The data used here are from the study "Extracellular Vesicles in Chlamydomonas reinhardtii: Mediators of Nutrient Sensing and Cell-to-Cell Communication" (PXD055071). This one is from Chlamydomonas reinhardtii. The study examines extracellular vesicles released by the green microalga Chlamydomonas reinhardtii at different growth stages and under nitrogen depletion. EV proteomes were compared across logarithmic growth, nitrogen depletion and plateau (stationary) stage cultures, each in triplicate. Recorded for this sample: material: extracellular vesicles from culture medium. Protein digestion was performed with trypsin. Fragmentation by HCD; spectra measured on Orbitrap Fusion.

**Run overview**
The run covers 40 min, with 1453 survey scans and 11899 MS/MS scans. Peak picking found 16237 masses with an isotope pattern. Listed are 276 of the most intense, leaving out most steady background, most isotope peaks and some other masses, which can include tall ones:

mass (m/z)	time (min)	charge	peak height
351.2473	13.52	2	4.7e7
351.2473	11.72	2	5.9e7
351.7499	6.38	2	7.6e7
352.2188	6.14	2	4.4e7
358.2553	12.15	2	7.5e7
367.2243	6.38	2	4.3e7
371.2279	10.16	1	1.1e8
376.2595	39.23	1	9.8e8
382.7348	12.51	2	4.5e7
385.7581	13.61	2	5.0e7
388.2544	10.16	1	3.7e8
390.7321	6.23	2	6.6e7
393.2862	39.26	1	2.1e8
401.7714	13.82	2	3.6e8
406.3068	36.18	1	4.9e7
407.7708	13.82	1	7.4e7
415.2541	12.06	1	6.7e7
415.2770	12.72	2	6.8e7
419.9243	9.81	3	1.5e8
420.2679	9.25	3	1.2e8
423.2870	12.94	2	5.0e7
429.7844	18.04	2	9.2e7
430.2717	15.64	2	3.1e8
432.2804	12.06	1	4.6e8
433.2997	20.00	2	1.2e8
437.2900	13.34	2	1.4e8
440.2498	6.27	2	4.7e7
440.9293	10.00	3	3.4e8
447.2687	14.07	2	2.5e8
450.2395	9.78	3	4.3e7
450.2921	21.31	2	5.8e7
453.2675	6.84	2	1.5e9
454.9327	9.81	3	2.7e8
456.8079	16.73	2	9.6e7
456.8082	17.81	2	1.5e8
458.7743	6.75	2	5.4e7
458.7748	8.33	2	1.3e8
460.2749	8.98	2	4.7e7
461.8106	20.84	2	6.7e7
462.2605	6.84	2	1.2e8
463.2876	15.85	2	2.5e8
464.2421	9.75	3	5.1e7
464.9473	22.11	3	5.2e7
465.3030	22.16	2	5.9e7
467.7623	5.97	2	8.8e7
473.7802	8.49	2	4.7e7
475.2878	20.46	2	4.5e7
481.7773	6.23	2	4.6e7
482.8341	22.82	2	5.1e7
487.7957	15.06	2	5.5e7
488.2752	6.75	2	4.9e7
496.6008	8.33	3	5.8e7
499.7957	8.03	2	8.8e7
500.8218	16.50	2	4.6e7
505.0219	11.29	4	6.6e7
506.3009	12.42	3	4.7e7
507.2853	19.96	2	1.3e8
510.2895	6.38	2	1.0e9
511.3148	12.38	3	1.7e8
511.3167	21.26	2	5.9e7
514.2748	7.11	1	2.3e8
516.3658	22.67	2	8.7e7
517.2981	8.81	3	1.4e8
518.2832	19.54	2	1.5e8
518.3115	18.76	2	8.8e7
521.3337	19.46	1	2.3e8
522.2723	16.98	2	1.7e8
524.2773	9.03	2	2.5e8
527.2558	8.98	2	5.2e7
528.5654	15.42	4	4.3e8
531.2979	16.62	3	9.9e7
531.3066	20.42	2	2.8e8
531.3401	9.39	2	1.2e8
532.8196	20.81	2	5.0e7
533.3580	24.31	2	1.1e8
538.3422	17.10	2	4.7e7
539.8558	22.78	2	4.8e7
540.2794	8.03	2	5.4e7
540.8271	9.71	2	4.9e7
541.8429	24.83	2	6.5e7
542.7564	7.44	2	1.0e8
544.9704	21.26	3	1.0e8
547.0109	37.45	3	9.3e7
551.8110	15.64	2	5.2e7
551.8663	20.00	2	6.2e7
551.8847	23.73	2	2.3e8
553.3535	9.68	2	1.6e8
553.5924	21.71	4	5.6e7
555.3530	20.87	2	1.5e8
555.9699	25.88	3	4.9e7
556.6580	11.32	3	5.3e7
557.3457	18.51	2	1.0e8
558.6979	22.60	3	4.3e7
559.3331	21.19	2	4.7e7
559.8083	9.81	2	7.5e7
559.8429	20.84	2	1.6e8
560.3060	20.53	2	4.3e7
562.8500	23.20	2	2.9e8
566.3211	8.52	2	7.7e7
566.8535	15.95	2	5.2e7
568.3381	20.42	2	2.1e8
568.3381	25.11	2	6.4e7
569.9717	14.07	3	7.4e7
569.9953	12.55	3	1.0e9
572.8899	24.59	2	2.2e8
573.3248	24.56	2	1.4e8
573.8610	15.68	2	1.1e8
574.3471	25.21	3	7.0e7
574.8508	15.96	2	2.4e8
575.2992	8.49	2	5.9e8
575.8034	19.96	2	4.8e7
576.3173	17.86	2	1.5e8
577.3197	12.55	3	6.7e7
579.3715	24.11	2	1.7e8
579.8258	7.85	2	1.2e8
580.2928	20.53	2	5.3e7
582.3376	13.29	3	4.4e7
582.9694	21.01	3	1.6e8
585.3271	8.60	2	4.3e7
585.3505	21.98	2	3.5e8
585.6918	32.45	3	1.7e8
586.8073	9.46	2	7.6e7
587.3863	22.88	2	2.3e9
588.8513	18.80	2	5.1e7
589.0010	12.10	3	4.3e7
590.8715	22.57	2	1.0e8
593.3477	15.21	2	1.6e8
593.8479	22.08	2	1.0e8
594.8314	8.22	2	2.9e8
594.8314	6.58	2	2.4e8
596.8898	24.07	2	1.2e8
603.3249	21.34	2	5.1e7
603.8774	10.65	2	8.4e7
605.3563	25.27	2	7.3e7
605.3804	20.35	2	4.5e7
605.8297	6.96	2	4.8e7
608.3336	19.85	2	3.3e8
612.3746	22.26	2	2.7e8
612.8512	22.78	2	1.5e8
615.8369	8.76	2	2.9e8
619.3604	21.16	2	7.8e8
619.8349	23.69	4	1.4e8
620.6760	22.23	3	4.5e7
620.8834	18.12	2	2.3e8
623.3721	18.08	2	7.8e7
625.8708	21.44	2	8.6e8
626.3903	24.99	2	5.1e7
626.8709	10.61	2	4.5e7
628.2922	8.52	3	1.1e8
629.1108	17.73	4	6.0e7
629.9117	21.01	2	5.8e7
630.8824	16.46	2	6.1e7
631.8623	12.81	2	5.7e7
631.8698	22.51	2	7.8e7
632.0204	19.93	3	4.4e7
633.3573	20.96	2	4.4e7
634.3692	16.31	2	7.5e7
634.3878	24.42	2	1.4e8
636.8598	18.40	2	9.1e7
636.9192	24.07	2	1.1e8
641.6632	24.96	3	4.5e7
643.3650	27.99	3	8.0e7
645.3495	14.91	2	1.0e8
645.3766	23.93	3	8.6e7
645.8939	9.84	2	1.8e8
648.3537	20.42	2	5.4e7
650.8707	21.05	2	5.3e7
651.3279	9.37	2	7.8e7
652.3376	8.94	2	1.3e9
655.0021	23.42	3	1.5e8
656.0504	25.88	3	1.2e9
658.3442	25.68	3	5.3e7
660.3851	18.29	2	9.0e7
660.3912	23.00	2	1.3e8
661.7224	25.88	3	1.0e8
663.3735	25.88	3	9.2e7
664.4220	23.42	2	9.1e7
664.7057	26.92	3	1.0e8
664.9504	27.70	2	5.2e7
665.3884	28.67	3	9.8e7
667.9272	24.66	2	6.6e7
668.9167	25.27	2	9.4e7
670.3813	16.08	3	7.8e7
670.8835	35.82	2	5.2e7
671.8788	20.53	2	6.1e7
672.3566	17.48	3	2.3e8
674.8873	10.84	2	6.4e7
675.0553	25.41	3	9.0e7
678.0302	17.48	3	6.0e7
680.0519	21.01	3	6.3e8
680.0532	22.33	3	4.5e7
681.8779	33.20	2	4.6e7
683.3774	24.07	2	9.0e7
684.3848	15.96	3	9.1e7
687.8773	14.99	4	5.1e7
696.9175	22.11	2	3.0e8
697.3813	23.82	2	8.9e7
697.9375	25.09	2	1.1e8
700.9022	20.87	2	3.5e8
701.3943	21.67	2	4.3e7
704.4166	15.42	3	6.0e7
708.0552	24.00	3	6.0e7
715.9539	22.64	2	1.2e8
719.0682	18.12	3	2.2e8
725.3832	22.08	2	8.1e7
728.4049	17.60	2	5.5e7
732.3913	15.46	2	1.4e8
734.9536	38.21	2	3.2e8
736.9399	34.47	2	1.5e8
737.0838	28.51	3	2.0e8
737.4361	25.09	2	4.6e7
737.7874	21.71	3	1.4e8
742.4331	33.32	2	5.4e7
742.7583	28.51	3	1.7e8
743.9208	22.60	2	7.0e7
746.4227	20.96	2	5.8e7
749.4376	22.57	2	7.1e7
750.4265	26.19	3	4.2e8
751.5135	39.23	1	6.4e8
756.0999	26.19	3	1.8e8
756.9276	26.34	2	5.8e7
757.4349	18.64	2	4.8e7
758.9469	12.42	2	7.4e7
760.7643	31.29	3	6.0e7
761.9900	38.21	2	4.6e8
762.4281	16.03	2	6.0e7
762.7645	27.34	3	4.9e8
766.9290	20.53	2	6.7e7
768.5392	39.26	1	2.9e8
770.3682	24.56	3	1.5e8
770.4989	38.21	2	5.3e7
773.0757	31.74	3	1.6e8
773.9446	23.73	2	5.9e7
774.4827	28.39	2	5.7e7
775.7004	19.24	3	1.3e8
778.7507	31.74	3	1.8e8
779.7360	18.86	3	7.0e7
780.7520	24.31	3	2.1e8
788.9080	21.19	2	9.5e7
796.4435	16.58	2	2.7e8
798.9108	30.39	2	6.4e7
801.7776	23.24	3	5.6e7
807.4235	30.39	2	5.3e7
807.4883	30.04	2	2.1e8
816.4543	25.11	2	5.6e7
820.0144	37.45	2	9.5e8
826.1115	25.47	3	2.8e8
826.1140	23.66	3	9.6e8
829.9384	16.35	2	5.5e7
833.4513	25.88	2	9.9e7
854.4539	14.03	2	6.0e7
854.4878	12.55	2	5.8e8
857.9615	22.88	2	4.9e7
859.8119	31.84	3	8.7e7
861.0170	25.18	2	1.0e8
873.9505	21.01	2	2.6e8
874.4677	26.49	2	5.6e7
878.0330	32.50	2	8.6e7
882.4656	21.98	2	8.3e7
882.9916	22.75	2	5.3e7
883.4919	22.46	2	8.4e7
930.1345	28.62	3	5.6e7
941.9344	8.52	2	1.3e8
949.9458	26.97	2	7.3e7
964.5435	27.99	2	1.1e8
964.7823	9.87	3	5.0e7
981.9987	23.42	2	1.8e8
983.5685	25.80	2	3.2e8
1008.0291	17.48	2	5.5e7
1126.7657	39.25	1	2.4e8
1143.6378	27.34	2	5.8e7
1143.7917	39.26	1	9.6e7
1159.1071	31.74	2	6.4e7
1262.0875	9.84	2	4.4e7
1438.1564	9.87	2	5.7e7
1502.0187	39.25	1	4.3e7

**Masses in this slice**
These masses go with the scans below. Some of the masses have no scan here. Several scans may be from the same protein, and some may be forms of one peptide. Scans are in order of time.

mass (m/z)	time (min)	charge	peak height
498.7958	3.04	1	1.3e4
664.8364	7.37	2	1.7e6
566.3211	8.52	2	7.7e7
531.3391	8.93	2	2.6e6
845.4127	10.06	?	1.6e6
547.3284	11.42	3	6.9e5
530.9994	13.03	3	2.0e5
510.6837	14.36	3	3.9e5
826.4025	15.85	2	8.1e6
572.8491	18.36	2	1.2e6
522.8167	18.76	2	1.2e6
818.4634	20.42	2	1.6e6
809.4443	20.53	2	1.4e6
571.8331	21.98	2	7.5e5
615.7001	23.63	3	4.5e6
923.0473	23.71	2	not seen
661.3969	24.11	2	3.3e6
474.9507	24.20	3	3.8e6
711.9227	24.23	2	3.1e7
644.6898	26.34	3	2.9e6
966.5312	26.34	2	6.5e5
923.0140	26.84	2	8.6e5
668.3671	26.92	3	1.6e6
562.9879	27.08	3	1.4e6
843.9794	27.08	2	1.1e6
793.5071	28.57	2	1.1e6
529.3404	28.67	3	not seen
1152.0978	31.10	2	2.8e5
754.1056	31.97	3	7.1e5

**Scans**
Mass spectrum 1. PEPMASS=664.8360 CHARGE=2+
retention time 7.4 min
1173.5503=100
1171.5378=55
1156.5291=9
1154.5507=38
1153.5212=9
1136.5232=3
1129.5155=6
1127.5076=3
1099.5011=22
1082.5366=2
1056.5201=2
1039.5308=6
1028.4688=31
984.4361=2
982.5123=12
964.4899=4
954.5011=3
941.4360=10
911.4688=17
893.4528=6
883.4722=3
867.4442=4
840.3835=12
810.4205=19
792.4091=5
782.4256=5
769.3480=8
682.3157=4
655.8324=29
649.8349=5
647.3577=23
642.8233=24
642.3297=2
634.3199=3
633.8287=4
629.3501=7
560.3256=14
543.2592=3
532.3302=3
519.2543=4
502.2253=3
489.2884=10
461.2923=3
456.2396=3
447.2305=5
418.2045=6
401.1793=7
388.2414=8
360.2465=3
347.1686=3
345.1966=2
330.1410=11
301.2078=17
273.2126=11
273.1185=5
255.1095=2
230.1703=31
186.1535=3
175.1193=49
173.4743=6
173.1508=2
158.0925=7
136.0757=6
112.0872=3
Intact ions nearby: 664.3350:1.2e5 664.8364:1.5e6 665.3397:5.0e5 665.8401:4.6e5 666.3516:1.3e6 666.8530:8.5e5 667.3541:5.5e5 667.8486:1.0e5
Assignment: (+229.16)-ASTASYTAGDR
Confidence: very high
Peak labels: 112.0872 [imm(R-NH3)], 136.0757 [imm(Y)], 158.0925 [y1-NH3], 175.1193 [y1], 230.1703 [tag ion], 273.1185 [y2-NH3], 273.2126 [a1], 301.2078 [b1], 330.1410 [y3-NH3], 347.1686 [y3], 360.2465 [a2], 388.2414 [b2], 401.1793 [y4-NH3], 418.2045 [y4], 461.2923 [a3], 489.2884 [b3], 502.2253 [y5-NH3], 519.2543 [y5], 532.3302 [a4], 560.3256 [b4], 629.3501 [b5-H2O], 647.3577 [b5], 655.8324 [precursor-H2O++], 682.3157 [y6], 769.3480 [y7], 782.4256 [a6], 792.4091 [b6-H2O], 810.4205 [b6], 840.3835 [y8], 883.4722 [a7], 893.4528 [b7-H2O], 911.4688 [b7], 941.4360 [y9], 964.4899 [b8-H2O], 982.5123 [b8], 1028.4688 [y10], 1039.5308 [b9], 1154.5507 [b10]

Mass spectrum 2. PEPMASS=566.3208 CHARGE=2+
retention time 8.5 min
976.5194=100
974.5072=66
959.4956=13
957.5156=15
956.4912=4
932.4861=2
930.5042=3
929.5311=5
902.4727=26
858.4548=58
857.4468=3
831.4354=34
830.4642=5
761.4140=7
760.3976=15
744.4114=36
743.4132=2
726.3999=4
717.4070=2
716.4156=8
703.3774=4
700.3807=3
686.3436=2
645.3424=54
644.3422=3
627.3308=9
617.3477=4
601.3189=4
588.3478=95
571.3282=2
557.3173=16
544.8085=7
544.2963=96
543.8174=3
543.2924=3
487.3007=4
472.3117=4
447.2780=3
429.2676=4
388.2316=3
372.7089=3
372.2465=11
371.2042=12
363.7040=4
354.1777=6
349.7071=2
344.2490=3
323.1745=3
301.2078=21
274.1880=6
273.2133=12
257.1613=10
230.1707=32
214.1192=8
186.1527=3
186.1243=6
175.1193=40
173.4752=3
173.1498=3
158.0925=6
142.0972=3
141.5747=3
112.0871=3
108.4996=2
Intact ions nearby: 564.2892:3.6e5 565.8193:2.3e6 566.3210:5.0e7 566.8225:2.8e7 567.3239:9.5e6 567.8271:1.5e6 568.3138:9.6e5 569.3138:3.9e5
Assignment: (+229.16)-AAGDTVNVR
Confidence: very high
Peak labels: 112.0871 [imm(R-NH3)], 158.0925 [y1-NH3], 175.1193 [y1], 186.1243 [int(VN-CO)], 214.1192 [int(VN)], 230.1707 [tag ion], 257.1613 [y2-NH3], 273.2133 [a1], 274.1880 [y2], 301.2078 [b1], 344.2490 [a2], 371.2042 [y3-NH3], 372.2465 [b2], 388.2316 [y3], 429.2676 [b3], 487.3007 [y4], 544.2963 [b4], 557.3173 [precursor-H2O++], 588.3478 [y5], 617.3477 [a5], 627.3308 [b5-H2O], 645.3424 [b5], 686.3436 [y6-NH3], 703.3774 [y6], 716.4156 [a6], 726.3999 [b6-H2O], 744.4114 [b6], 760.3976 [y7], 830.4642 [a7], 831.4354 [y8], 858.4548 [b7], 929.5311 [a8], 957.5156 [b8]

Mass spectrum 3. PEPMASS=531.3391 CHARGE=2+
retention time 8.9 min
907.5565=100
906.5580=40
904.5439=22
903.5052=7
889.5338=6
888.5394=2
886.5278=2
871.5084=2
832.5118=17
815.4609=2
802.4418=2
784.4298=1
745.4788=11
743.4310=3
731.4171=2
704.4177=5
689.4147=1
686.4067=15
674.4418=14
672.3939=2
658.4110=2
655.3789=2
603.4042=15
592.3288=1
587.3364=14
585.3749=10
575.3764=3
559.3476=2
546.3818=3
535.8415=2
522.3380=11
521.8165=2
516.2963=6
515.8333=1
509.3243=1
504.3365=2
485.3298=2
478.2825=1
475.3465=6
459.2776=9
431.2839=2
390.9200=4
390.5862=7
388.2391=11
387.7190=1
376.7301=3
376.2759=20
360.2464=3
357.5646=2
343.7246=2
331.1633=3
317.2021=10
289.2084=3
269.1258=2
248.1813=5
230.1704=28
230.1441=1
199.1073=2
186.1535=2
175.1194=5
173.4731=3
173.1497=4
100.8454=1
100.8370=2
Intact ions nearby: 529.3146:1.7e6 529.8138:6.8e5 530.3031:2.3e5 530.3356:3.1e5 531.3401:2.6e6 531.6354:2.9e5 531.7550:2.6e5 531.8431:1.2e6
Assignment: (+229.16)-SAAGAVK(+229.16)
Confidence: very high
Peak labels: 230.1704 [tag ion], 289.2084 [a1], 317.2021 [b1], 360.2464 [a2], 376.2759 [y1], 388.2391 [b2], 431.2839 [a3], 459.2776 [b3], 475.3465 [y2], 516.2963 [b4], 522.3380 [precursor-H2O++], 546.3818 [y3], 587.3364 [b5], 603.4042 [y4], 658.4110 [a6], 674.4418 [y5], 686.4067 [b6], 745.4788 [y6]

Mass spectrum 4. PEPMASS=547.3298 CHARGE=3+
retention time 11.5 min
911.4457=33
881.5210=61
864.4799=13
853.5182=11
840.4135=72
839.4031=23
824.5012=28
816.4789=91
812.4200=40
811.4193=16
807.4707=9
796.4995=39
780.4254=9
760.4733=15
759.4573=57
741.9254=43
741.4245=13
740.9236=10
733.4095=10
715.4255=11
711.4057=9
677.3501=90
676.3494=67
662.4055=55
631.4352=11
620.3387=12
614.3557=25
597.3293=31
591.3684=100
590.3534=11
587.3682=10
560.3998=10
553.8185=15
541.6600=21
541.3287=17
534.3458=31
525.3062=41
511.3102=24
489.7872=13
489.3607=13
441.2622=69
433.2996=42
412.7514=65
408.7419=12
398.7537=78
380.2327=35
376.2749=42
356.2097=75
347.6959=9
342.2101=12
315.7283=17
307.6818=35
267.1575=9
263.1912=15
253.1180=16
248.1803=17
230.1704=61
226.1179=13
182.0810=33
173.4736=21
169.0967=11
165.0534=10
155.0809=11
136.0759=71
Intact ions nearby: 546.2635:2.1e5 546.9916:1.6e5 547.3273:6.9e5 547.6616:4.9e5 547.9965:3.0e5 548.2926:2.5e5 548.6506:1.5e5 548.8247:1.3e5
Assignment: (+229.16)-RGGNPLGPAGTGK(+229.16)
Confidence: very high
Peak labels: 155.0809 [int(GP)], 169.0967 [int(PA)], 226.1179 [int(GPA)], 230.1704 [tag ion], 307.6818 [b4++], 347.6959 [b5-NH3++], 356.2097 [b5++], 376.2749 [y1], 380.2327 [y6++], 408.7419 [y7++], 412.7514 [b6++], 433.2996 [y2], 441.2622 [b7++], 489.7872 [b8++], 525.3062 [b9++], 534.3458 [y3], 541.3287 [precursor-H2O+++], 541.6600 [precursor-H2O+++ isotope], 553.8185 [b10++], 591.3684 [y4], 597.3293 [b4-NH3], 614.3557 [b4], 662.4055 [y5], 711.4057 [b5], 759.4573 [y6], 796.4995 [a6], 807.4707 [b6-NH3], 816.4789 [y7], 824.5012 [b6], 853.5182 [a7], 864.4799 [b7-NH3], 881.5210 [b7]

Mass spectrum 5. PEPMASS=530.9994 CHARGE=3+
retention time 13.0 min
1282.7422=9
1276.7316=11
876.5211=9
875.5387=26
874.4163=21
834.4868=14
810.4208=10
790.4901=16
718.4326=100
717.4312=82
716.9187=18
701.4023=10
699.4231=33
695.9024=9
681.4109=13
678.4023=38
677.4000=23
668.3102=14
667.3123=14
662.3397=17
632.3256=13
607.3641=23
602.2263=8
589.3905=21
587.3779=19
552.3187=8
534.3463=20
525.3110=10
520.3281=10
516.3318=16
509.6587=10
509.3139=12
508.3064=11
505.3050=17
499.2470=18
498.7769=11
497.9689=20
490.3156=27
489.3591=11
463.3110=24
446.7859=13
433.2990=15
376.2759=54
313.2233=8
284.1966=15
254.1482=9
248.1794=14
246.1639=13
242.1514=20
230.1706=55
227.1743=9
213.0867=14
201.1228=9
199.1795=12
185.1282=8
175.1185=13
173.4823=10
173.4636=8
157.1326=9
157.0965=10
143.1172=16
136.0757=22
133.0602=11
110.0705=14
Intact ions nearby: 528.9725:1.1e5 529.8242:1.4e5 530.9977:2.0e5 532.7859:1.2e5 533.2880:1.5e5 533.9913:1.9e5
Assignment: (+229.16)-AYAK(+229.16)PPEK(+229.16)
Confidence: high
Peak labels: 136.0757 [imm(Y)], 230.1706 [tag ion], 376.2759 [y1], 446.7859 [b4++], 520.3281 [y5-NH3++], 681.4109 [y4-H2O], 699.4231 [y4], 875.5387 [b4-NH3]

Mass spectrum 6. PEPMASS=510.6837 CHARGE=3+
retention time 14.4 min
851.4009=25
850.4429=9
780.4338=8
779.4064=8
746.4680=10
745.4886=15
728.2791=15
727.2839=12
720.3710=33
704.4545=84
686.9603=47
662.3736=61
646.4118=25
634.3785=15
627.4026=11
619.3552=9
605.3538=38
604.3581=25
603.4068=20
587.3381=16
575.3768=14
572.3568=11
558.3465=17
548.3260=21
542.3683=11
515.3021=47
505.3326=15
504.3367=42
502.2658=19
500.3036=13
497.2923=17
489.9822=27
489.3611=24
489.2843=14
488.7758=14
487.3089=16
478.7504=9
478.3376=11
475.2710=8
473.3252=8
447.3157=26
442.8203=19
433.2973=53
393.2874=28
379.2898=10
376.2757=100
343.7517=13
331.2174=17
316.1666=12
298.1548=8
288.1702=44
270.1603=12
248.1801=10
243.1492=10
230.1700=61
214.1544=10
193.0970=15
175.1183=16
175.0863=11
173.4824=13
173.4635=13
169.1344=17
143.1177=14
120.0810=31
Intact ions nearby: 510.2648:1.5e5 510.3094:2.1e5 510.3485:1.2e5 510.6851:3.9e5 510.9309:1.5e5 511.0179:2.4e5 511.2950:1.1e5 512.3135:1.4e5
Assignment: (+229.16)-K(+229.16)VVVAQAK(+229.16)
Confidence: very high
Peak labels: 230.1700 [tag ion], 343.7517 [b2++], 376.2757 [y1], 393.2874 [b3++], 442.8203 [b4++], 447.3157 [y2], 478.3376 [b5++], 542.3683 [b6++], 558.3465 [y3-NH3], 575.3768 [y3], 646.4118 [y4], 745.4886 [y5]

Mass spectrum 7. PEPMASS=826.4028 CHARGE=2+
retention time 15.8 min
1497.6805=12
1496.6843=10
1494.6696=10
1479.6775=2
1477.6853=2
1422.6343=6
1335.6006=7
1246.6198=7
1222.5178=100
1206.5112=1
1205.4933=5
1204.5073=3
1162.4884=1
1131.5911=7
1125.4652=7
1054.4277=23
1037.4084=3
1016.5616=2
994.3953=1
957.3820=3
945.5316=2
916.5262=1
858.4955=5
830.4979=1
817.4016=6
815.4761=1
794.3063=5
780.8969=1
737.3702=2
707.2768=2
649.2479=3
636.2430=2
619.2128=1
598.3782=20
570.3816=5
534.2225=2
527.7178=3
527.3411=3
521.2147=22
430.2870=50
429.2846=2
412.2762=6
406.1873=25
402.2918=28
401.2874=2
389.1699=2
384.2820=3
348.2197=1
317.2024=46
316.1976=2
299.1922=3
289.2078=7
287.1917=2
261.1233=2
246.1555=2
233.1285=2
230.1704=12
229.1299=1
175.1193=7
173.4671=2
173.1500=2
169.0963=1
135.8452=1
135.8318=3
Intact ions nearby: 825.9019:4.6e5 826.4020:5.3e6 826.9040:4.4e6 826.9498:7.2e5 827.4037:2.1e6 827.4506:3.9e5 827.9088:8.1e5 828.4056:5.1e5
Assignment: (+229.16)-SIPAPYSADDC(+57.02)AR
Confidence: very high
Peak labels: 169.0963 [int(PA)], 175.1193 [y1], 229.1299 [y2-NH3], 230.1704 [tag ion], 233.1285 [int(PY-CO)], 246.1555 [y2], 261.1233 [int(PY)], 289.2078 [a1], 317.2024 [b1], 402.2918 [a2], 406.1873 [y3], 412.2762 [b2-H2O], 430.2870 [b2], 521.2147 [y4], 527.3411 [b3], 527.7178 [y9++], 534.2225 [int(PYSAD)], 570.3816 [a4], 598.3782 [b4], 619.2128 [y5-NH3], 636.2430 [y5], 649.2479 [int(PYSADD)], 707.2768 [y6], 794.3063 [y7], 817.4016 [precursor-H2O++], 830.4979 [a6], 858.4955 [b6], 945.5316 [b7], 957.3820 [y8], 1016.5616 [b8], 1037.4084 [y9-NH3], 1054.4277 [y9], 1125.4652 [y10], 1131.5911 [b9], 1204.5073 [y11-H2O], 1205.4933 [y11-NH3], 1222.5178 [y11], 1246.6198 [b10], 1335.6006 [y12], 1477.6853 [b12]

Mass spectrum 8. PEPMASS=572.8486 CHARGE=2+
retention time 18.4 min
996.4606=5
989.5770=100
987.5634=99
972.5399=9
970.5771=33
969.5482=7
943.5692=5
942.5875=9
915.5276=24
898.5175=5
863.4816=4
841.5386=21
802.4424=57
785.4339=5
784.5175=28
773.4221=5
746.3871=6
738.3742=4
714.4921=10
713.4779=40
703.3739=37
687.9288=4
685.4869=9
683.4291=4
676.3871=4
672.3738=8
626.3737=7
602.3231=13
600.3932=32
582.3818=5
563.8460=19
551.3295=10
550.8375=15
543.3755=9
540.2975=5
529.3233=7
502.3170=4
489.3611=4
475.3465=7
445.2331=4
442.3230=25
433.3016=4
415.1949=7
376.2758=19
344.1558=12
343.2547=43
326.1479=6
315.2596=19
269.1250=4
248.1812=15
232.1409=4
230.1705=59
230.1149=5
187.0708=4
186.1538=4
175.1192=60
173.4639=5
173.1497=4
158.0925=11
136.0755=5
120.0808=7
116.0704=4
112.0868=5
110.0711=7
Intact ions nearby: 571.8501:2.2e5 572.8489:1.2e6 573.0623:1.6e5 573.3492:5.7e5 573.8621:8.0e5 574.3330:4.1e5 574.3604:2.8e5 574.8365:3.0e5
Assignment: (+229.16)-LVTGLAGER
Confidence: very high
Peak labels: 112.0868 [imm(R-NH3)], 158.0925 [y1-NH3], 175.1192 [y1], 187.0708 [int(GE)], 230.1705 [tag ion], 315.2596 [a1], 343.2547 [b1], 344.1558 [y3-NH3], 415.1949 [y4-NH3], 442.3230 [b2], 543.3755 [b3], 563.8460 [precursor-H2O++], 582.3818 [b4-H2O], 600.3932 [b4], 602.3231 [y6], 685.4869 [a5], 703.3739 [y7], 713.4779 [b5], 784.5175 [b6], 802.4424 [y8], 841.5386 [b7], 942.5875 [a8], 970.5771 [b8]

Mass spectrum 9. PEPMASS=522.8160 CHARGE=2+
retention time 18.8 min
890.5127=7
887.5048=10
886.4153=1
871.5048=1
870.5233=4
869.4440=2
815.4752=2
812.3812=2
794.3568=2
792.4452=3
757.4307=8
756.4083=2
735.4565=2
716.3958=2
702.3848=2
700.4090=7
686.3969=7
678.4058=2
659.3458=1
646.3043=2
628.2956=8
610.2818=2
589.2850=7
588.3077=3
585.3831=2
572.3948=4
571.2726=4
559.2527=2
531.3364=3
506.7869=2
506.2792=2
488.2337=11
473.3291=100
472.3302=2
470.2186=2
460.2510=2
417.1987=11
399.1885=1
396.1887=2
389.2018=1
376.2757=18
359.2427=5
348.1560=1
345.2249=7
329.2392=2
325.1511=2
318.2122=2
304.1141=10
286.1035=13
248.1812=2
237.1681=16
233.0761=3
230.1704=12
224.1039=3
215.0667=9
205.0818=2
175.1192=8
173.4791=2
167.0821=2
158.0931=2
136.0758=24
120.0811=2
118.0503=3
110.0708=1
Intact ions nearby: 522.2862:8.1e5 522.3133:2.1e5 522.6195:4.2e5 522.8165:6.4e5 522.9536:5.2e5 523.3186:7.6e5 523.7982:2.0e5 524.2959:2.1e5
Assignment: (+229.16)-LIEDGLR
Confidence: high
Peak labels: 158.0931 [y1-NH3], 175.1192 [y1], 230.1704 [tag ion], 345.2249 [y3], 460.2510 [y4], 585.3831 [b3], 700.4090 [b4], 702.3848 [y6], 757.4307 [b5], 870.5233 [b6]

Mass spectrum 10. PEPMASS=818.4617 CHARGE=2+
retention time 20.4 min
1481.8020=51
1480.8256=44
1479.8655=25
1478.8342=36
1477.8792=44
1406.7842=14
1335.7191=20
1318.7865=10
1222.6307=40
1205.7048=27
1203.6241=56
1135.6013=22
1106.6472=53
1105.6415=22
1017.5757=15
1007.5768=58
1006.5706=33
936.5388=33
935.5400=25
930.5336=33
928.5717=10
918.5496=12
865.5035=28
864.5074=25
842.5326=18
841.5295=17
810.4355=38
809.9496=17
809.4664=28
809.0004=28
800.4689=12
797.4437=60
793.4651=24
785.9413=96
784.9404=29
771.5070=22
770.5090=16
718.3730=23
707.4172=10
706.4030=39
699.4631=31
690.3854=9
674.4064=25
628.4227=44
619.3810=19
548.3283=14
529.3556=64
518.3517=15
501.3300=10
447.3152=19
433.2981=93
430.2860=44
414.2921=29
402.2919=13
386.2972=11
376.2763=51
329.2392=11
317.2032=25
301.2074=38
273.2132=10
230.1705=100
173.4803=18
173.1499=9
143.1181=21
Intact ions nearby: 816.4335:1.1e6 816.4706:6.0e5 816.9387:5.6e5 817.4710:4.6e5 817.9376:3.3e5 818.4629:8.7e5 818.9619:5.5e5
Assignment: (+229.16)-AISGC(+57.02)VLSADGK(+229.16)
Confidence: very high
Peak labels: 230.1705 [tag ion], 273.2132 [a1], 301.2074 [b1], 376.2763 [y1], 386.2972 [a2], 414.2921 [b2], 433.2981 [y2], 501.3300 [b3], 548.3283 [y3], 690.3854 [a5], 706.4030 [y5], 718.3730 [b5], 809.4664 [precursor-H2O++], 809.9496 [precursor-NH3++], 918.5496 [y7], 930.5336 [b7], 1017.5757 [b8], 1135.6013 [y9], 1203.6241 [b10], 1222.6307 [y10], 1335.7191 [y11]
Probable second peptide in the scan: (+229.16)-SIVVAAASSTAAK(+229.16), 2+, precursor 817.50. Ions: 430.2860 [b2], 447.3152 [y2], 518.3517 [y3], 529.3556 [b3], 628.4227 [b4], 699.4631 [b5], 793.4651 [y6], 864.5074 [y7], 928.5717 [b8], 935.5400 [y8], 1006.5706 [y9], 1105.6415 [y10]

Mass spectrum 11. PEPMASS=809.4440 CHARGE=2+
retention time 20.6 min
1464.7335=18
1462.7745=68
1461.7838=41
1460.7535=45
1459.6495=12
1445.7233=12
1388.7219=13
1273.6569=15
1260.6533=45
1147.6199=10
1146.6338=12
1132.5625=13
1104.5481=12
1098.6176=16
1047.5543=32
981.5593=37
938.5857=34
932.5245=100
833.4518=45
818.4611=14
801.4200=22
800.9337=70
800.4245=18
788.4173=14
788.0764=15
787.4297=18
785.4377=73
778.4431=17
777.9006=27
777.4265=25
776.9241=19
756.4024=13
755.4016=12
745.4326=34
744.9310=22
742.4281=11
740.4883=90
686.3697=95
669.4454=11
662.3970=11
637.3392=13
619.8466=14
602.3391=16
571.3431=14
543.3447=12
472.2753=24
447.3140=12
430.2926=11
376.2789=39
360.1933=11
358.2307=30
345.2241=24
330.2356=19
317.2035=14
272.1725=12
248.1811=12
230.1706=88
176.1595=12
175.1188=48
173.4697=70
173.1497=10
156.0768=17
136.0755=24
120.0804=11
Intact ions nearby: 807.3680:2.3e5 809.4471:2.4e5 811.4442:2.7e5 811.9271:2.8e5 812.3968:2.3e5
Assignment: (+229.16)-QNVDVPVYEAVR
Confidence: very high
Peak labels: 136.0755 [imm(Y)], 175.1188 [y1], 230.1706 [tag ion], 330.2356 [a1], 345.2241 [y3], 358.2307 [b1], 360.1933 [y6-NH3++], 472.2753 [b2], 543.3447 [a3], 571.3431 [b3], 637.3392 [y5], 686.3697 [b4], 785.4377 [b5], 800.4245 [precursor-H2O++], 800.9337 [precursor-NH3++], 833.4518 [y7], 932.5245 [y8], 981.5593 [b7], 1047.5543 [y9], 1146.6338 [y10], 1260.6533 [y11], 1273.6569 [b9]

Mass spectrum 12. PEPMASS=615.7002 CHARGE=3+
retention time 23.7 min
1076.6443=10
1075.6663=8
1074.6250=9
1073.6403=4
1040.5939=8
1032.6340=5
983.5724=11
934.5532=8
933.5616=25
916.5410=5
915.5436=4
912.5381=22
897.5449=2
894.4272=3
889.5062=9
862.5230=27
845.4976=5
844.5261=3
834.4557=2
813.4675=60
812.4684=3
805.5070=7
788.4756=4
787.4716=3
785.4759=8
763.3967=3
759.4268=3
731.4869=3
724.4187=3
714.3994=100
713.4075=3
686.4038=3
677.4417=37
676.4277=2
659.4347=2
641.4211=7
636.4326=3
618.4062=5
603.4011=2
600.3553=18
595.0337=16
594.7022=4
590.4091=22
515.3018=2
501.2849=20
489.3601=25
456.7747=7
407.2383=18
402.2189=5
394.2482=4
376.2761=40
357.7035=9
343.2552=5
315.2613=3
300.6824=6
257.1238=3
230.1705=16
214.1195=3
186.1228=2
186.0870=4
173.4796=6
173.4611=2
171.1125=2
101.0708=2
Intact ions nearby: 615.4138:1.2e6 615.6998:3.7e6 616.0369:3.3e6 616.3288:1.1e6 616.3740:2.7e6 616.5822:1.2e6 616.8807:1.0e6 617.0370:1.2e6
Assignment: (+229.16)-GDVVNVVAGQSTLK(+229.16)
Confidence: very high
Peak labels: 101.0708 [imm(Q)], 171.1125 [int(VA)], 186.0870 [int(GQ)], 186.1228 [int(VN-CO)], 214.1195 [int(VN)], 230.1705 [tag ion], 257.1238 [int(AGQ)], 376.2761 [y1], 394.2482 [y5-H2O++], 402.2189 [b2], 489.3601 [y2], 501.2849 [b3], 590.4091 [y3], 600.3553 [b4], 659.4347 [y4-H2O], 677.4417 [y4], 686.4038 [a5], 714.3994 [b5], 785.4759 [a6], 788.4756 [y5-NH3], 805.5070 [y5], 813.4675 [b6], 845.4976 [y6-NH3], 862.5230 [y6], 912.5381 [b7], 915.5436 [y7-H2O], 933.5616 [y7], 983.5724 [b8], 1032.6340 [y8], 1040.5939 [b9]

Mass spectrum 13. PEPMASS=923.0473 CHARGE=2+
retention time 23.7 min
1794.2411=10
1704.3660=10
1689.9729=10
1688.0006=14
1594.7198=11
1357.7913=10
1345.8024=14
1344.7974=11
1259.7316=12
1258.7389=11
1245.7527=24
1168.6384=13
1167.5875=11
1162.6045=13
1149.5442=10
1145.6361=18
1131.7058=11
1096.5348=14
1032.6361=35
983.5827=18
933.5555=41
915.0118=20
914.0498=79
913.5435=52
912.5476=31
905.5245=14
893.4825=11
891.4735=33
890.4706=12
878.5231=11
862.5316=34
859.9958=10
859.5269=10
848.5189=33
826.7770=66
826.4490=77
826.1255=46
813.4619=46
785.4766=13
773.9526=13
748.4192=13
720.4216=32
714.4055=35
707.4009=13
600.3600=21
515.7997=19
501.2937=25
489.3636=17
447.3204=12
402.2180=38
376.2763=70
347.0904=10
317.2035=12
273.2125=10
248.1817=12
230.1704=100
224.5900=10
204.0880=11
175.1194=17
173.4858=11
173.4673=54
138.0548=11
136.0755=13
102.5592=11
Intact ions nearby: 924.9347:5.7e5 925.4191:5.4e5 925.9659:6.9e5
The same neutral mass as scan 12, at another charge and at about the same time. Shared peaks include that scan's b6, b7, b8, y1, y2, y6, y7 and y8.
Assignment: (+229.16)-GDVVNVVAGQSTLK(+229.16)
Confidence: very high
Peak labels: 230.1704 [tag ion], 376.2763 [y1], 402.2180 [b2], 489.3636 [y2], 501.2937 [b3], 600.3600 [b4], 714.4055 [b5], 785.4766 [a6], 813.4619 [b6], 862.5316 [y6], 912.5476 [b7], 914.0498 [precursor-H2O++], 933.5555 [y7], 983.5827 [b8], 1032.6361 [y8], 1131.7058 [y9], 1168.6384 [b10], 1245.7527 [y10], 1344.7974 [y11], 1345.8024 [y11 isotope]

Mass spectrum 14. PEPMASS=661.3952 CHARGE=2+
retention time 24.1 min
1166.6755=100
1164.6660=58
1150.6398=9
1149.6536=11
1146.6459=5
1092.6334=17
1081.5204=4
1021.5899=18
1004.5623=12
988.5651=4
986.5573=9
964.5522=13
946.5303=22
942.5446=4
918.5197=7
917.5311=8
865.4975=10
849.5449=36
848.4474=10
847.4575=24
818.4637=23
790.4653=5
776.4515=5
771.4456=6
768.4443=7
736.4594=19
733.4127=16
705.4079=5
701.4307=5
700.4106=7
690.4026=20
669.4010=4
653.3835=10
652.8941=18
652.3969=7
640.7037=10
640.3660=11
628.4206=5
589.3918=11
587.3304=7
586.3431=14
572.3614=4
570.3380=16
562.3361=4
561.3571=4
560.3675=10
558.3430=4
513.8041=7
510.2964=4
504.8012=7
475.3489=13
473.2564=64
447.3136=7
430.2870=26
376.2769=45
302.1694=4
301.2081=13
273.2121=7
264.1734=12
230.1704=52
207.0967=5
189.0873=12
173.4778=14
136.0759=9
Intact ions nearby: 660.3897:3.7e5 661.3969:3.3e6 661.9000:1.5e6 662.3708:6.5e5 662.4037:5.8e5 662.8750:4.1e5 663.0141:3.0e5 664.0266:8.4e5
Assignment: (+229.16)-AGDIFNVK(+229.16)
Confidence: high
Peak labels: 230.1704 [tag ion], 273.2121 [a1], 301.2081 [b1], 376.2769 [y1], 473.2564 [b3], 475.3489 [y2], 572.3614 [y3-NH3], 586.3431 [b4], 589.3918 [y3], 652.3969 [precursor-H2O++], 652.8941 [precursor-NH3++], 733.4127 [b5], 736.4594 [y4], 847.4575 [b6], 849.5449 [y5], 946.5303 [b7], 1004.5623 [y7-NH3], 1021.5899 [y7]

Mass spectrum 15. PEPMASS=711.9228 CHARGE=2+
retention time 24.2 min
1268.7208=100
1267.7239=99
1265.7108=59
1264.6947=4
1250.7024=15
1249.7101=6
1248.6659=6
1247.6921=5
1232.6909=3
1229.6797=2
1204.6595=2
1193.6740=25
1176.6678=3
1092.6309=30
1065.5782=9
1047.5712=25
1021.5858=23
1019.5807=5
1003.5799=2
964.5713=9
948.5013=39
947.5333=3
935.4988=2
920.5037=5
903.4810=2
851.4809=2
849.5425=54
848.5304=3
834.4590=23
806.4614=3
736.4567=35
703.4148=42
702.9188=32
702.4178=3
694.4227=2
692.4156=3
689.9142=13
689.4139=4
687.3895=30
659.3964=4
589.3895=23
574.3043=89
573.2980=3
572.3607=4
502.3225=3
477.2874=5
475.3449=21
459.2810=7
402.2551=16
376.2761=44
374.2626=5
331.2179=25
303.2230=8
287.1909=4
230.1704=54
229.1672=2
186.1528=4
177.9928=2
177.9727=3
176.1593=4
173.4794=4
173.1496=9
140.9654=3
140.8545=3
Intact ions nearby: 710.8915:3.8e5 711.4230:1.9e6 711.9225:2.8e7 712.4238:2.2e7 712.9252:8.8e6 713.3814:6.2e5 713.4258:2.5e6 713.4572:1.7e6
Compared with scan 14, this peptide measures about 101.06 Da heavier. The peaks in common include that scan's y1, y2, y3, y4, y5 and y7. Shifted by that mass: scan 14's b1 to 402.2551 (b2 here), b3 to 574.3043 (b4 here), b4 to 687.3895 (b5 here), b5 to 834.4590 (b6 here), b6 to 948.5013 (b7 here).
Assignment: (+229.16)-TAGDIFNVK(+229.16)
Confidence: very high
Peak labels: 230.1704 [tag ion], 303.2230 [a1], 331.2179 [b1], 374.2626 [a2], 376.2761 [y1], 402.2551 [b2], 459.2810 [b3], 475.3449 [y2], 572.3607 [y3-NH3], 574.3043 [b4], 589.3895 [y3], 659.3964 [a5], 687.3895 [b5], 702.9188 [precursor-H2O++], 703.4148 [precursor-NH3++], 736.4567 [y4], 806.4614 [a6], 834.4590 [b6], 849.5425 [y5], 920.5037 [a7], 948.5013 [b7], 964.5713 [y6], 1003.5799 [y7-H2O], 1019.5807 [a8], 1021.5858 [y7], 1047.5712 [b8], 1092.6309 [y8]

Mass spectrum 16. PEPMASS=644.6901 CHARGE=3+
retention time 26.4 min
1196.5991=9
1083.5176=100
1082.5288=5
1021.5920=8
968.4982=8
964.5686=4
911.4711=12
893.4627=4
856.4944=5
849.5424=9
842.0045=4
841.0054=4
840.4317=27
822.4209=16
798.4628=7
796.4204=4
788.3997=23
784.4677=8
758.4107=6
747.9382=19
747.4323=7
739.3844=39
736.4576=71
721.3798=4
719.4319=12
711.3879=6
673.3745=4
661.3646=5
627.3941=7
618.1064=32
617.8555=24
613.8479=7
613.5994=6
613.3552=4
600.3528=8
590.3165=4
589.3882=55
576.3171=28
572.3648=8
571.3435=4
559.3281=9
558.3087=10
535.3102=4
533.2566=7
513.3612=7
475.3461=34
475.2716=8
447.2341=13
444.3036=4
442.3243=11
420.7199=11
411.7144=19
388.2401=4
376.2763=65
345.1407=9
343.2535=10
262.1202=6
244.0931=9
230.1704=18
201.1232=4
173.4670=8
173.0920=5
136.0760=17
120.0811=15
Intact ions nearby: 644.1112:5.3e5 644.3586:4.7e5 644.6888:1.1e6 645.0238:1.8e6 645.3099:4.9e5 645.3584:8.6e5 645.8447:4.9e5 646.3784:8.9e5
Relative to scan 15, this peptide measures about 509.22 Da heavier. The peaks in common include that scan's y1, y2, y3, y4, y5, y6 and y7. Shifted by that mass: that scan's b1 to 840.4317 (b6 here), b2 to 911.4711 (b7 here), b3 to 968.4982 (b8 here), b4 to 1083.5176 (b9 here), b5 to 1196.5991 (b10 here).
Assignment: (+229.16)-SASTYTAGDIFNVK(+229.16)
Confidence: very high
Peak labels: 120.0811 [imm(F)], 136.0760 [imm(Y)], 173.0920 [int(TA)], 230.1704 [tag ion], 244.0931 [int(AGD)], 262.1202 [int(FN)], 345.1407 [int(TAGD)], 376.2763 [y1], 388.2401 [b2], 475.2716 [b3], 475.3461 [y2], 558.3087 [b4-H2O], 572.3648 [y3-NH3], 576.3171 [b4], 589.3882 [y3], 711.3879 [a5], 719.4319 [y4-NH3], 721.3798 [b5-H2O], 736.4576 [y4], 739.3844 [b5], 822.4209 [b6-H2O], 840.4317 [b6], 849.5424 [y5], 893.4627 [b7-H2O], 911.4711 [b7], 964.5686 [y6], 968.4982 [b8], 1021.5920 [y7], 1083.5176 [b9], 1196.5991 [b10]

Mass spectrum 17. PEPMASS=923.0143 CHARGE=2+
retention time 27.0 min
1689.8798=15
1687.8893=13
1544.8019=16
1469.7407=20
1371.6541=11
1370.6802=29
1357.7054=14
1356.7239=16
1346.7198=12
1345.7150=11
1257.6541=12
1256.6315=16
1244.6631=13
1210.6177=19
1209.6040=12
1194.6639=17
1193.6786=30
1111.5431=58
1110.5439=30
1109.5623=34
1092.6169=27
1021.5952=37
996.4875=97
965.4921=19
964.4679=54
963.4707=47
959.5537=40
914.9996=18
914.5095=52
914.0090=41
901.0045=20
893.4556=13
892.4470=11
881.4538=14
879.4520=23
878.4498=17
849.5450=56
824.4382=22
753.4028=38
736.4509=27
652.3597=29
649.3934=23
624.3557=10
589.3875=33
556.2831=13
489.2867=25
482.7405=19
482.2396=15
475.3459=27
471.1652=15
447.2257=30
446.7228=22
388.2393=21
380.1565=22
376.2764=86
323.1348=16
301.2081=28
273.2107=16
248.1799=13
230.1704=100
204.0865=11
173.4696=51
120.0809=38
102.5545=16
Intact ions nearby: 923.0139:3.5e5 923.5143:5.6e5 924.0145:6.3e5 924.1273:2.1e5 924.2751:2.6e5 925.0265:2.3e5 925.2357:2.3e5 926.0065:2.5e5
Compared with scan 16, this peptide measures about 87.03 Da lighter. The peaks in common include that scan's y1, y2, y3, y4, y5 and y7. Moved by the same mass: that scan's b2 to 301.2081 (b1 here), b3 to 388.2393 (b2 here), b4 to 489.2867 (b3 here), b5 to 652.3597 (b4 here), b6 to 753.4028 (b5 here).
Assignment: (+229.16)-ASTYTAGDIFNVK(+229.16)
Confidence: very high
Peak labels: 120.0809 [imm(F)], 230.1704 [tag ion], 273.2107 [a1], 301.2081 [b1], 376.2764 [y1], 388.2393 [b2], 475.3459 [y2], 489.2867 [b3], 589.3875 [y3], 624.3557 [a4], 652.3597 [b4], 736.4509 [y4], 753.4028 [b5], 824.4382 [b6], 849.5450 [y5], 881.4538 [b7], 914.0090 [precursor-H2O++], 914.5095 [precursor-NH3++], 996.4875 [b8], 1021.5952 [y7], 1092.6169 [y8], 1109.5623 [b9], 1193.6786 [y9], 1256.6315 [b10], 1356.7239 [y10], 1370.6802 [b11], 1469.7407 [b12], 1544.8019 [y12]

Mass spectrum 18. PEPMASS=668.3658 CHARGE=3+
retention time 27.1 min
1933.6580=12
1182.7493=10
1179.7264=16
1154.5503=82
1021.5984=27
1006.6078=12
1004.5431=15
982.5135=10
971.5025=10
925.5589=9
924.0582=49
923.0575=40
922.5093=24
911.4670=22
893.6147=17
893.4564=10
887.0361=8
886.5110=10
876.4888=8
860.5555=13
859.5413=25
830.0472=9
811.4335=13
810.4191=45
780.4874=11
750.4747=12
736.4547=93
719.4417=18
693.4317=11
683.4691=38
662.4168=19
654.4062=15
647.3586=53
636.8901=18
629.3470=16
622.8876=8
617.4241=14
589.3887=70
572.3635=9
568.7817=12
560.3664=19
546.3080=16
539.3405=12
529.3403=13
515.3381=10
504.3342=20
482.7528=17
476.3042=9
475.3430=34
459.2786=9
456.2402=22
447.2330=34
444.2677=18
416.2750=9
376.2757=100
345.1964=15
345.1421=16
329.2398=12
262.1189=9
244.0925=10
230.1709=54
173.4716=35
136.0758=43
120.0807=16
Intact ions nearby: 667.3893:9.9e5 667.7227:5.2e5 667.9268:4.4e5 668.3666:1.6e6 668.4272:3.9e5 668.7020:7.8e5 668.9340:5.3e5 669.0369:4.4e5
Against scan 16, this peptide measures about 71.03 Da heavier. The peaks in common include scan 16's y1, y2, y3, y4 and y7. Moved by the same mass: that scan's b2 to 459.2786 (b3 here), b3 to 546.3080 (b4 here), b4 to 647.3586 (b5 here), b5 to 810.4191 (b6 here), b6 to 911.4670 (b7 here).
Assignment: (+229.16)-ASASTYTAGDIFNVK(+229.16)
Confidence: very high
Peak labels: 120.0807 [imm(F)], 136.0758 [imm(Y)], 230.1709 [tag ion], 244.0925 [int(AGD)], 262.1189 [int(FN)], 345.1421 [int(TAGD)], 376.2757 [y1], 459.2786 [b3], 475.3430 [y2], 546.3080 [b4], 572.3635 [y3-NH3], 589.3887 [y3], 629.3470 [b5-H2O], 647.3586 [b5], 736.4547 [y4], 810.4191 [b6], 893.4564 [b7-H2O], 911.4670 [b7], 982.5135 [b8], 1021.5984 [y7], 1154.5503 [b10]

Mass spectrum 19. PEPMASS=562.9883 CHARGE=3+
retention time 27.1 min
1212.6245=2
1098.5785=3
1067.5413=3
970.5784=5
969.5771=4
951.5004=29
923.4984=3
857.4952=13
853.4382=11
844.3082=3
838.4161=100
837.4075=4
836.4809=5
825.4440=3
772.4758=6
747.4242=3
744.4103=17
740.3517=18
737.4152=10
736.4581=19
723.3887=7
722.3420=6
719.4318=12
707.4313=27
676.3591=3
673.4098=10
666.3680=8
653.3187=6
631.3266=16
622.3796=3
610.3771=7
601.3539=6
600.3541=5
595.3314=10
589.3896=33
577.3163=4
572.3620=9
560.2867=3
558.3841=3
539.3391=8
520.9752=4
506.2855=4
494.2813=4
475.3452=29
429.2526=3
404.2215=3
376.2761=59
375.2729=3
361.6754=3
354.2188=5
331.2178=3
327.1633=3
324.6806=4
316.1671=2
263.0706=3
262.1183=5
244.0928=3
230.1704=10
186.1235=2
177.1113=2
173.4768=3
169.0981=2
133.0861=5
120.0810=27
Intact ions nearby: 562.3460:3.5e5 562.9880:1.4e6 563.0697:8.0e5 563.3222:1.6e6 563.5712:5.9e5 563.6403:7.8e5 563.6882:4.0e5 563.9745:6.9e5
Against scan 17, this peptide measures about 158.07 Da lighter. Recurring here: that scan's y1, y2, y3 and y4. Moved by the same mass: that scan's b3 to 331.2178 (b1 here), b4 to 494.2813 (b2 here), b5 to 595.3314 (b3 here), b6 to 666.3680 (b4 here), b7 to 723.3887 (b5 here).
Assignment: (+229.16)-TYTAGDIFNVK(+229.16)
Confidence: very high
Peak labels: 120.0810 [imm(F)], 230.1704 [tag ion], 244.0928 [int(AGD)], 262.1183 [int(FN)], 331.2178 [b1], 376.2761 [y1], 475.3452 [y2], 494.2813 [b2], 572.3620 [y3-NH3], 577.3163 [b3-H2O], 589.3896 [y3], 595.3314 [b3], 666.3680 [b4], 719.4318 [y4-NH3], 723.3887 [b5], 736.4581 [y4], 838.4161 [b6], 951.5004 [b7], 1098.5785 [b8]

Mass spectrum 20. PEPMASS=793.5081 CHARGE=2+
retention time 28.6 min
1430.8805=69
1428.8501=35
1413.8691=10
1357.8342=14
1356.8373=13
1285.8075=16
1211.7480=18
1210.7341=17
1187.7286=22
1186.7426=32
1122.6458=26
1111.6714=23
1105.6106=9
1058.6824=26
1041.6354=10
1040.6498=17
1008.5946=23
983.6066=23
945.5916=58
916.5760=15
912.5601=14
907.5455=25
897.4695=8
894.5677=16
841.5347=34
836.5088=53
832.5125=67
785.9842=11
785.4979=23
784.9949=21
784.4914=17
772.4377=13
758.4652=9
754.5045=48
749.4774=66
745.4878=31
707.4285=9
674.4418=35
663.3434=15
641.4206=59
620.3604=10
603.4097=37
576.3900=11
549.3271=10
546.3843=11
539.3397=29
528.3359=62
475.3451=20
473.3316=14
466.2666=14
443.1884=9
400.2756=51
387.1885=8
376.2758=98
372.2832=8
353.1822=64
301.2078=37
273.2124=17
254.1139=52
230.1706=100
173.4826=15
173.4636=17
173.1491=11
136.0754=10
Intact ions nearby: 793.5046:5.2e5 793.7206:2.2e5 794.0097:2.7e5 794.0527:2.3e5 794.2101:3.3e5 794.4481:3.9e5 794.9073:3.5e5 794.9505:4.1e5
Compared with scan 3, the neutral mass is about 524.34 Da heavier. Recurring here: that scan's y1, y2, y3, y4, y5 and y6. Moved by the same mass: scan 3's b1 to 841.5347 (b6 here), b2 to 912.5601 (b7 here), b3 to 983.6066 (b8 here), b4 to 1040.6498 (b9 here), b5 to 1111.6714 (b10 here).
Assignment: (+229.16)-AVQLLSAAGAVK(+229.16)
Confidence: very high
Peak labels: 230.1706 [tag ion], 273.2124 [a1], 301.2078 [b1], 372.2832 [a2], 376.2758 [y1], 400.2756 [b2], 475.3451 [y2], 528.3359 [b3], 546.3843 [y3], 603.4097 [y4], 641.4206 [b4], 674.4418 [y5], 745.4878 [y6], 754.5045 [b5], 784.4914 [precursor-H2O++], 784.9949 [precursor-NH3++], 785.4979 [precursor-NH3++ isotope], 832.5125 [y7], 841.5347 [b6], 894.5677 [b7-H2O], 912.5601 [b7], 945.5916 [y8], 983.6066 [b8], 1040.6498 [b9], 1058.6824 [y9], 1111.6714 [b10], 1186.7426 [y10], 1210.7341 [b11], 1211.7480 [b11 isotope], 1285.8075 [y11]

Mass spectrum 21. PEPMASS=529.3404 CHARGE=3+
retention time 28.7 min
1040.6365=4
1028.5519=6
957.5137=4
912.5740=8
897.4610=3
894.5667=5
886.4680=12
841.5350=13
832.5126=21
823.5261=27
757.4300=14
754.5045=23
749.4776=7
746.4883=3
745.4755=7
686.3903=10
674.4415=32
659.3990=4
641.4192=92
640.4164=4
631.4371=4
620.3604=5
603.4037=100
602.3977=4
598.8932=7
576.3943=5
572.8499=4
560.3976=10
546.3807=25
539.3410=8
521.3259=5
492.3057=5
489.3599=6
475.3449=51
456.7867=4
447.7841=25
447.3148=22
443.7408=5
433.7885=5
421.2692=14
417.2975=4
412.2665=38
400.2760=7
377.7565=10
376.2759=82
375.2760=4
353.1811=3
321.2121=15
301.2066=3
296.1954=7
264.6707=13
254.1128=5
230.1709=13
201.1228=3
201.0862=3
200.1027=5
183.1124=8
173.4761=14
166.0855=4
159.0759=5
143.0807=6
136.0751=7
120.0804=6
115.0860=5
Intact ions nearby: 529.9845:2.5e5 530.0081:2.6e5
Same neutral mass as scan 20, in a different charge state and at about the same time. Recurring here: scan 20's b9, y1, y2, y3, y4, y5, y6 and y7.
Assignment: (+229.16)-AVQLLSAAGAVK(+229.16)
Confidence: very high
Peak labels: 115.0860 [int(AA-CO)], 143.0807 [int(AA)], 159.0759 [int(SA)], 183.1124 [int(LS-H2O)], 200.1027 [int(AAG)], 201.1228 [int(LS)], 230.1709 [tag ion], 301.2066 [b1], 376.2759 [y1], 400.2760 [b2], 475.3449 [y2], 521.3259 [y9-NH3++], 546.3807 [y3], 603.4037 [y4], 641.4192 [b4], 674.4415 [y5], 745.4755 [y6], 754.5045 [b5], 823.5261 [b6-H2O], 832.5126 [y7], 841.5350 [b6], 894.5667 [b7-H2O], 912.5740 [b7], 1040.6365 [b9]

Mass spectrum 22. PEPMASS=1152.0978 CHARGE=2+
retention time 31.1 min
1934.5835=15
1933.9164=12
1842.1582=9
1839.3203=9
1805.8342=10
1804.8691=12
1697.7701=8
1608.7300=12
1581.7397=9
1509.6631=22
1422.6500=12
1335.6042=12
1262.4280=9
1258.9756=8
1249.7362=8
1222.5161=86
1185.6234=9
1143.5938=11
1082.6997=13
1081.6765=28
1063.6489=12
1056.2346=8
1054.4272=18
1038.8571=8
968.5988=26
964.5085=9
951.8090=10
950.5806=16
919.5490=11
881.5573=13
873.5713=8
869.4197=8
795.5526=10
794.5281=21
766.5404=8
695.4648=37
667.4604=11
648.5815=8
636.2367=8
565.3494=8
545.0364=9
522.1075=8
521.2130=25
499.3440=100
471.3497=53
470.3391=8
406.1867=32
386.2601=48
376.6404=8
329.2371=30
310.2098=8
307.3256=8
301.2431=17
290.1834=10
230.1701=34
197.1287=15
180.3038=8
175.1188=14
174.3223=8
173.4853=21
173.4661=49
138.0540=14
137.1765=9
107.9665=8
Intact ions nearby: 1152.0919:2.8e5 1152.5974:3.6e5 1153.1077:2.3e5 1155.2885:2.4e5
Against scan 7, this peptide measures about 651.39 Da heavier. Shared peaks include scan 7's y1, y3, y4, y5, y9, y11 and y12. Shifted by that mass: scan 7's b1 to 968.5988 (b8 here), b2 to 1081.6765 (b9 here).
Assignment: (+229.16)-VGLPVVSSIPAPYSADDC(+57.02)AR
Confidence: very high
Peak labels: 175.1188 [y1], 197.1287 [int(PV)], 230.1701 [tag ion], 301.2431 [a1], 310.2098 [int(LPV)], 329.2371 [b1], 386.2601 [b2], 406.1867 [y3], 471.3497 [a3], 499.3440 [b3], 521.2130 [y4], 636.2367 [y5], 695.4648 [b5], 766.5404 [a6], 794.5281 [b6], 881.5573 [b7], 950.5806 [b8-H2O], 968.5988 [b8], 1054.4272 [y9], 1081.6765 [b9], 1143.5938 [precursor-NH3++], 1222.5161 [y11], 1335.6042 [y12], 1509.6631 [y14], 1608.7300 [y15], 1804.8691 [y17]

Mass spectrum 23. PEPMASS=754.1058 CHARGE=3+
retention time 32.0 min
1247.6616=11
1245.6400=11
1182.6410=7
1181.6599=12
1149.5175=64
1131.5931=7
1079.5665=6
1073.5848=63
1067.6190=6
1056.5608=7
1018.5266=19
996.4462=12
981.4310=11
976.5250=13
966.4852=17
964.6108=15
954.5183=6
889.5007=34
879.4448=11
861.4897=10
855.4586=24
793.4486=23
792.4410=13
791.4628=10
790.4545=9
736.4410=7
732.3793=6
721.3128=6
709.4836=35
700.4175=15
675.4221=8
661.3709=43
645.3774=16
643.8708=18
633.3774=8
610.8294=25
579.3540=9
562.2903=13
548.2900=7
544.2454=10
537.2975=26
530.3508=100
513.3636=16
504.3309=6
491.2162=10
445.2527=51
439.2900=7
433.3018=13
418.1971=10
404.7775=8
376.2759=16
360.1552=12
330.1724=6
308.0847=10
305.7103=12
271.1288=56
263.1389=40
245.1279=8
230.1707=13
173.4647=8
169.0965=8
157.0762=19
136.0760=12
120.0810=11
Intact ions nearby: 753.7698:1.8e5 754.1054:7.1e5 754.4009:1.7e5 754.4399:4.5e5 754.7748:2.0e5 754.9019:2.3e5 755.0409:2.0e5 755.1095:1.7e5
Assignment: (+229.16)-K(+229.16)QALEEELADLEGK(+229.16)
Confidence: high
Peak labels: 230.1707 [tag ion], 376.2759 [y1], 433.3018 [y2], 579.3540 [b6++], 643.8708 [b7++], 675.4221 [y4], 700.4175 [b8++], 790.4545 [y5], 793.4486 [b10++], 861.4897 [y6]

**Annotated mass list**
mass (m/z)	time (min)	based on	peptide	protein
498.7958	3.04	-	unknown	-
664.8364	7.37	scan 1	(+229.16)-ASTASYTAGDR	Uncharacterized protein (A0A2K3DCH9)
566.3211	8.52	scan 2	(+229.16)-AAGDTVNVR	Uncharacterized protein (A0A2K3DCH9)
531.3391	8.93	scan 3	(+229.16)-SAAGAVK(+229.16)	Uncharacterized protein (A0A2K3DCH9)
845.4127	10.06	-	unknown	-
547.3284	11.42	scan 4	(+229.16)-RGGNPLGPAGTGK(+229.16)	DHC10
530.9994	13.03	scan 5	(+229.16)-AYAK(+229.16)PPEK(+229.16)	DHC10
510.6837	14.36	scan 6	(+229.16)-K(+229.16)VVVAQAK(+229.16)	DHC10
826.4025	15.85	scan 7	(+229.16)-SIPAPYSADDC(+57.02)AR	Uncharacterized protein (A0A2K3DCH9)
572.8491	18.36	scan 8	(+229.16)-LVTGLAGER	DHC10
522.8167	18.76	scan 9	(+229.16)-LIEDGLR	DHC10
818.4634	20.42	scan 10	(+229.16)-AISGC(+57.02)VLSADGK(+229.16)	Uncharacterized protein (A0A2K3DCH9)
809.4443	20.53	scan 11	(+229.16)-QNVDVPVYEAVR	DHC10
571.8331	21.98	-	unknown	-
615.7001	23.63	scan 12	(+229.16)-GDVVNVVAGQSTLK(+229.16)	Uncharacterized protein (A0A2K3DCH9)
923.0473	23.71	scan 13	(+229.16)-GDVVNVVAGQSTLK(+229.16)	Uncharacterized protein (A0A2K3DCH9)
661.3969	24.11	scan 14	(+229.16)-AGDIFNVK(+229.16)	Uncharacterized protein (A0A2K3DCH9)
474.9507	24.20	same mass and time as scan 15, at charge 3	(+229.16)-TAGDIFNVK(+229.16)	Uncharacterized protein (A0A2K3DCH9)
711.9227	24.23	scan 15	(+229.16)-TAGDIFNVK(+229.16)	Uncharacterized protein (A0A2K3DCH9)
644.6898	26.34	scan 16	(+229.16)-SASTYTAGDIFNVK(+229.16)	Uncharacterized protein (A0A2K3DCH9)
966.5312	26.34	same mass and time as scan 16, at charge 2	(+229.16)-SASTYTAGDIFNVK(+229.16)	Uncharacterized protein (A0A2K3DCH9)
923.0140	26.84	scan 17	(+229.16)-ASTYTAGDIFNVK(+229.16)	Uncharacterized protein (A0A2K3DCH9)
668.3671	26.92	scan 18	(+229.16)-ASASTYTAGDIFNVK(+229.16)	Uncharacterized protein (A0A2K3DCH9)
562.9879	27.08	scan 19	(+229.16)-TYTAGDIFNVK(+229.16)	Uncharacterized protein (A0A2K3DCH9)
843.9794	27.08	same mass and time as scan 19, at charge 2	(+229.16)-TYTAGDIFNVK(+229.16)	Uncharacterized protein (A0A2K3DCH9)
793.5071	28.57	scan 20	(+229.16)-AVQLLSAAGAVK(+229.16)	Uncharacterized protein (A0A2K3DCH9)
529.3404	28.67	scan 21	(+229.16)-AVQLLSAAGAVK(+229.16)	Uncharacterized protein (A0A2K3DCH9)
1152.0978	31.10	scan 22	(+229.16)-VGLPVVSSIPAPYSADDC(+57.02)AR	Uncharacterized protein (A0A2K3DCH9)
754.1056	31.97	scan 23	(+229.16)-K(+229.16)QALEEELADLEGK(+229.16)	DHC10

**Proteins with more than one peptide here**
- Scans 1, 2, 3, 7, 10, 12, 13, 14, 15, 16, 17, 18, 19, 20, 21 and 22: 14 peptides of Uncharacterized protein (CHLRE_09g392867v5, A0A2K3DCH9). These scans cover residues 15-26, 53-66, 261-275, 312-331, 345-356, 367-375 and 577-587 of its 4389 residues.
- Scans 4, 5, 6, 8, 9, 11 and 23: 7 peptides of Dynein-1-beta heavy chain, flagellar inner arm I1 complex (DHC10, Q9MBF8). These scans cover residues 1839-1851, 2782-2793, 3117-3124, 3200-3207, 3347-3360, 3367-3375 and 3966-3972 of its 4513 residues.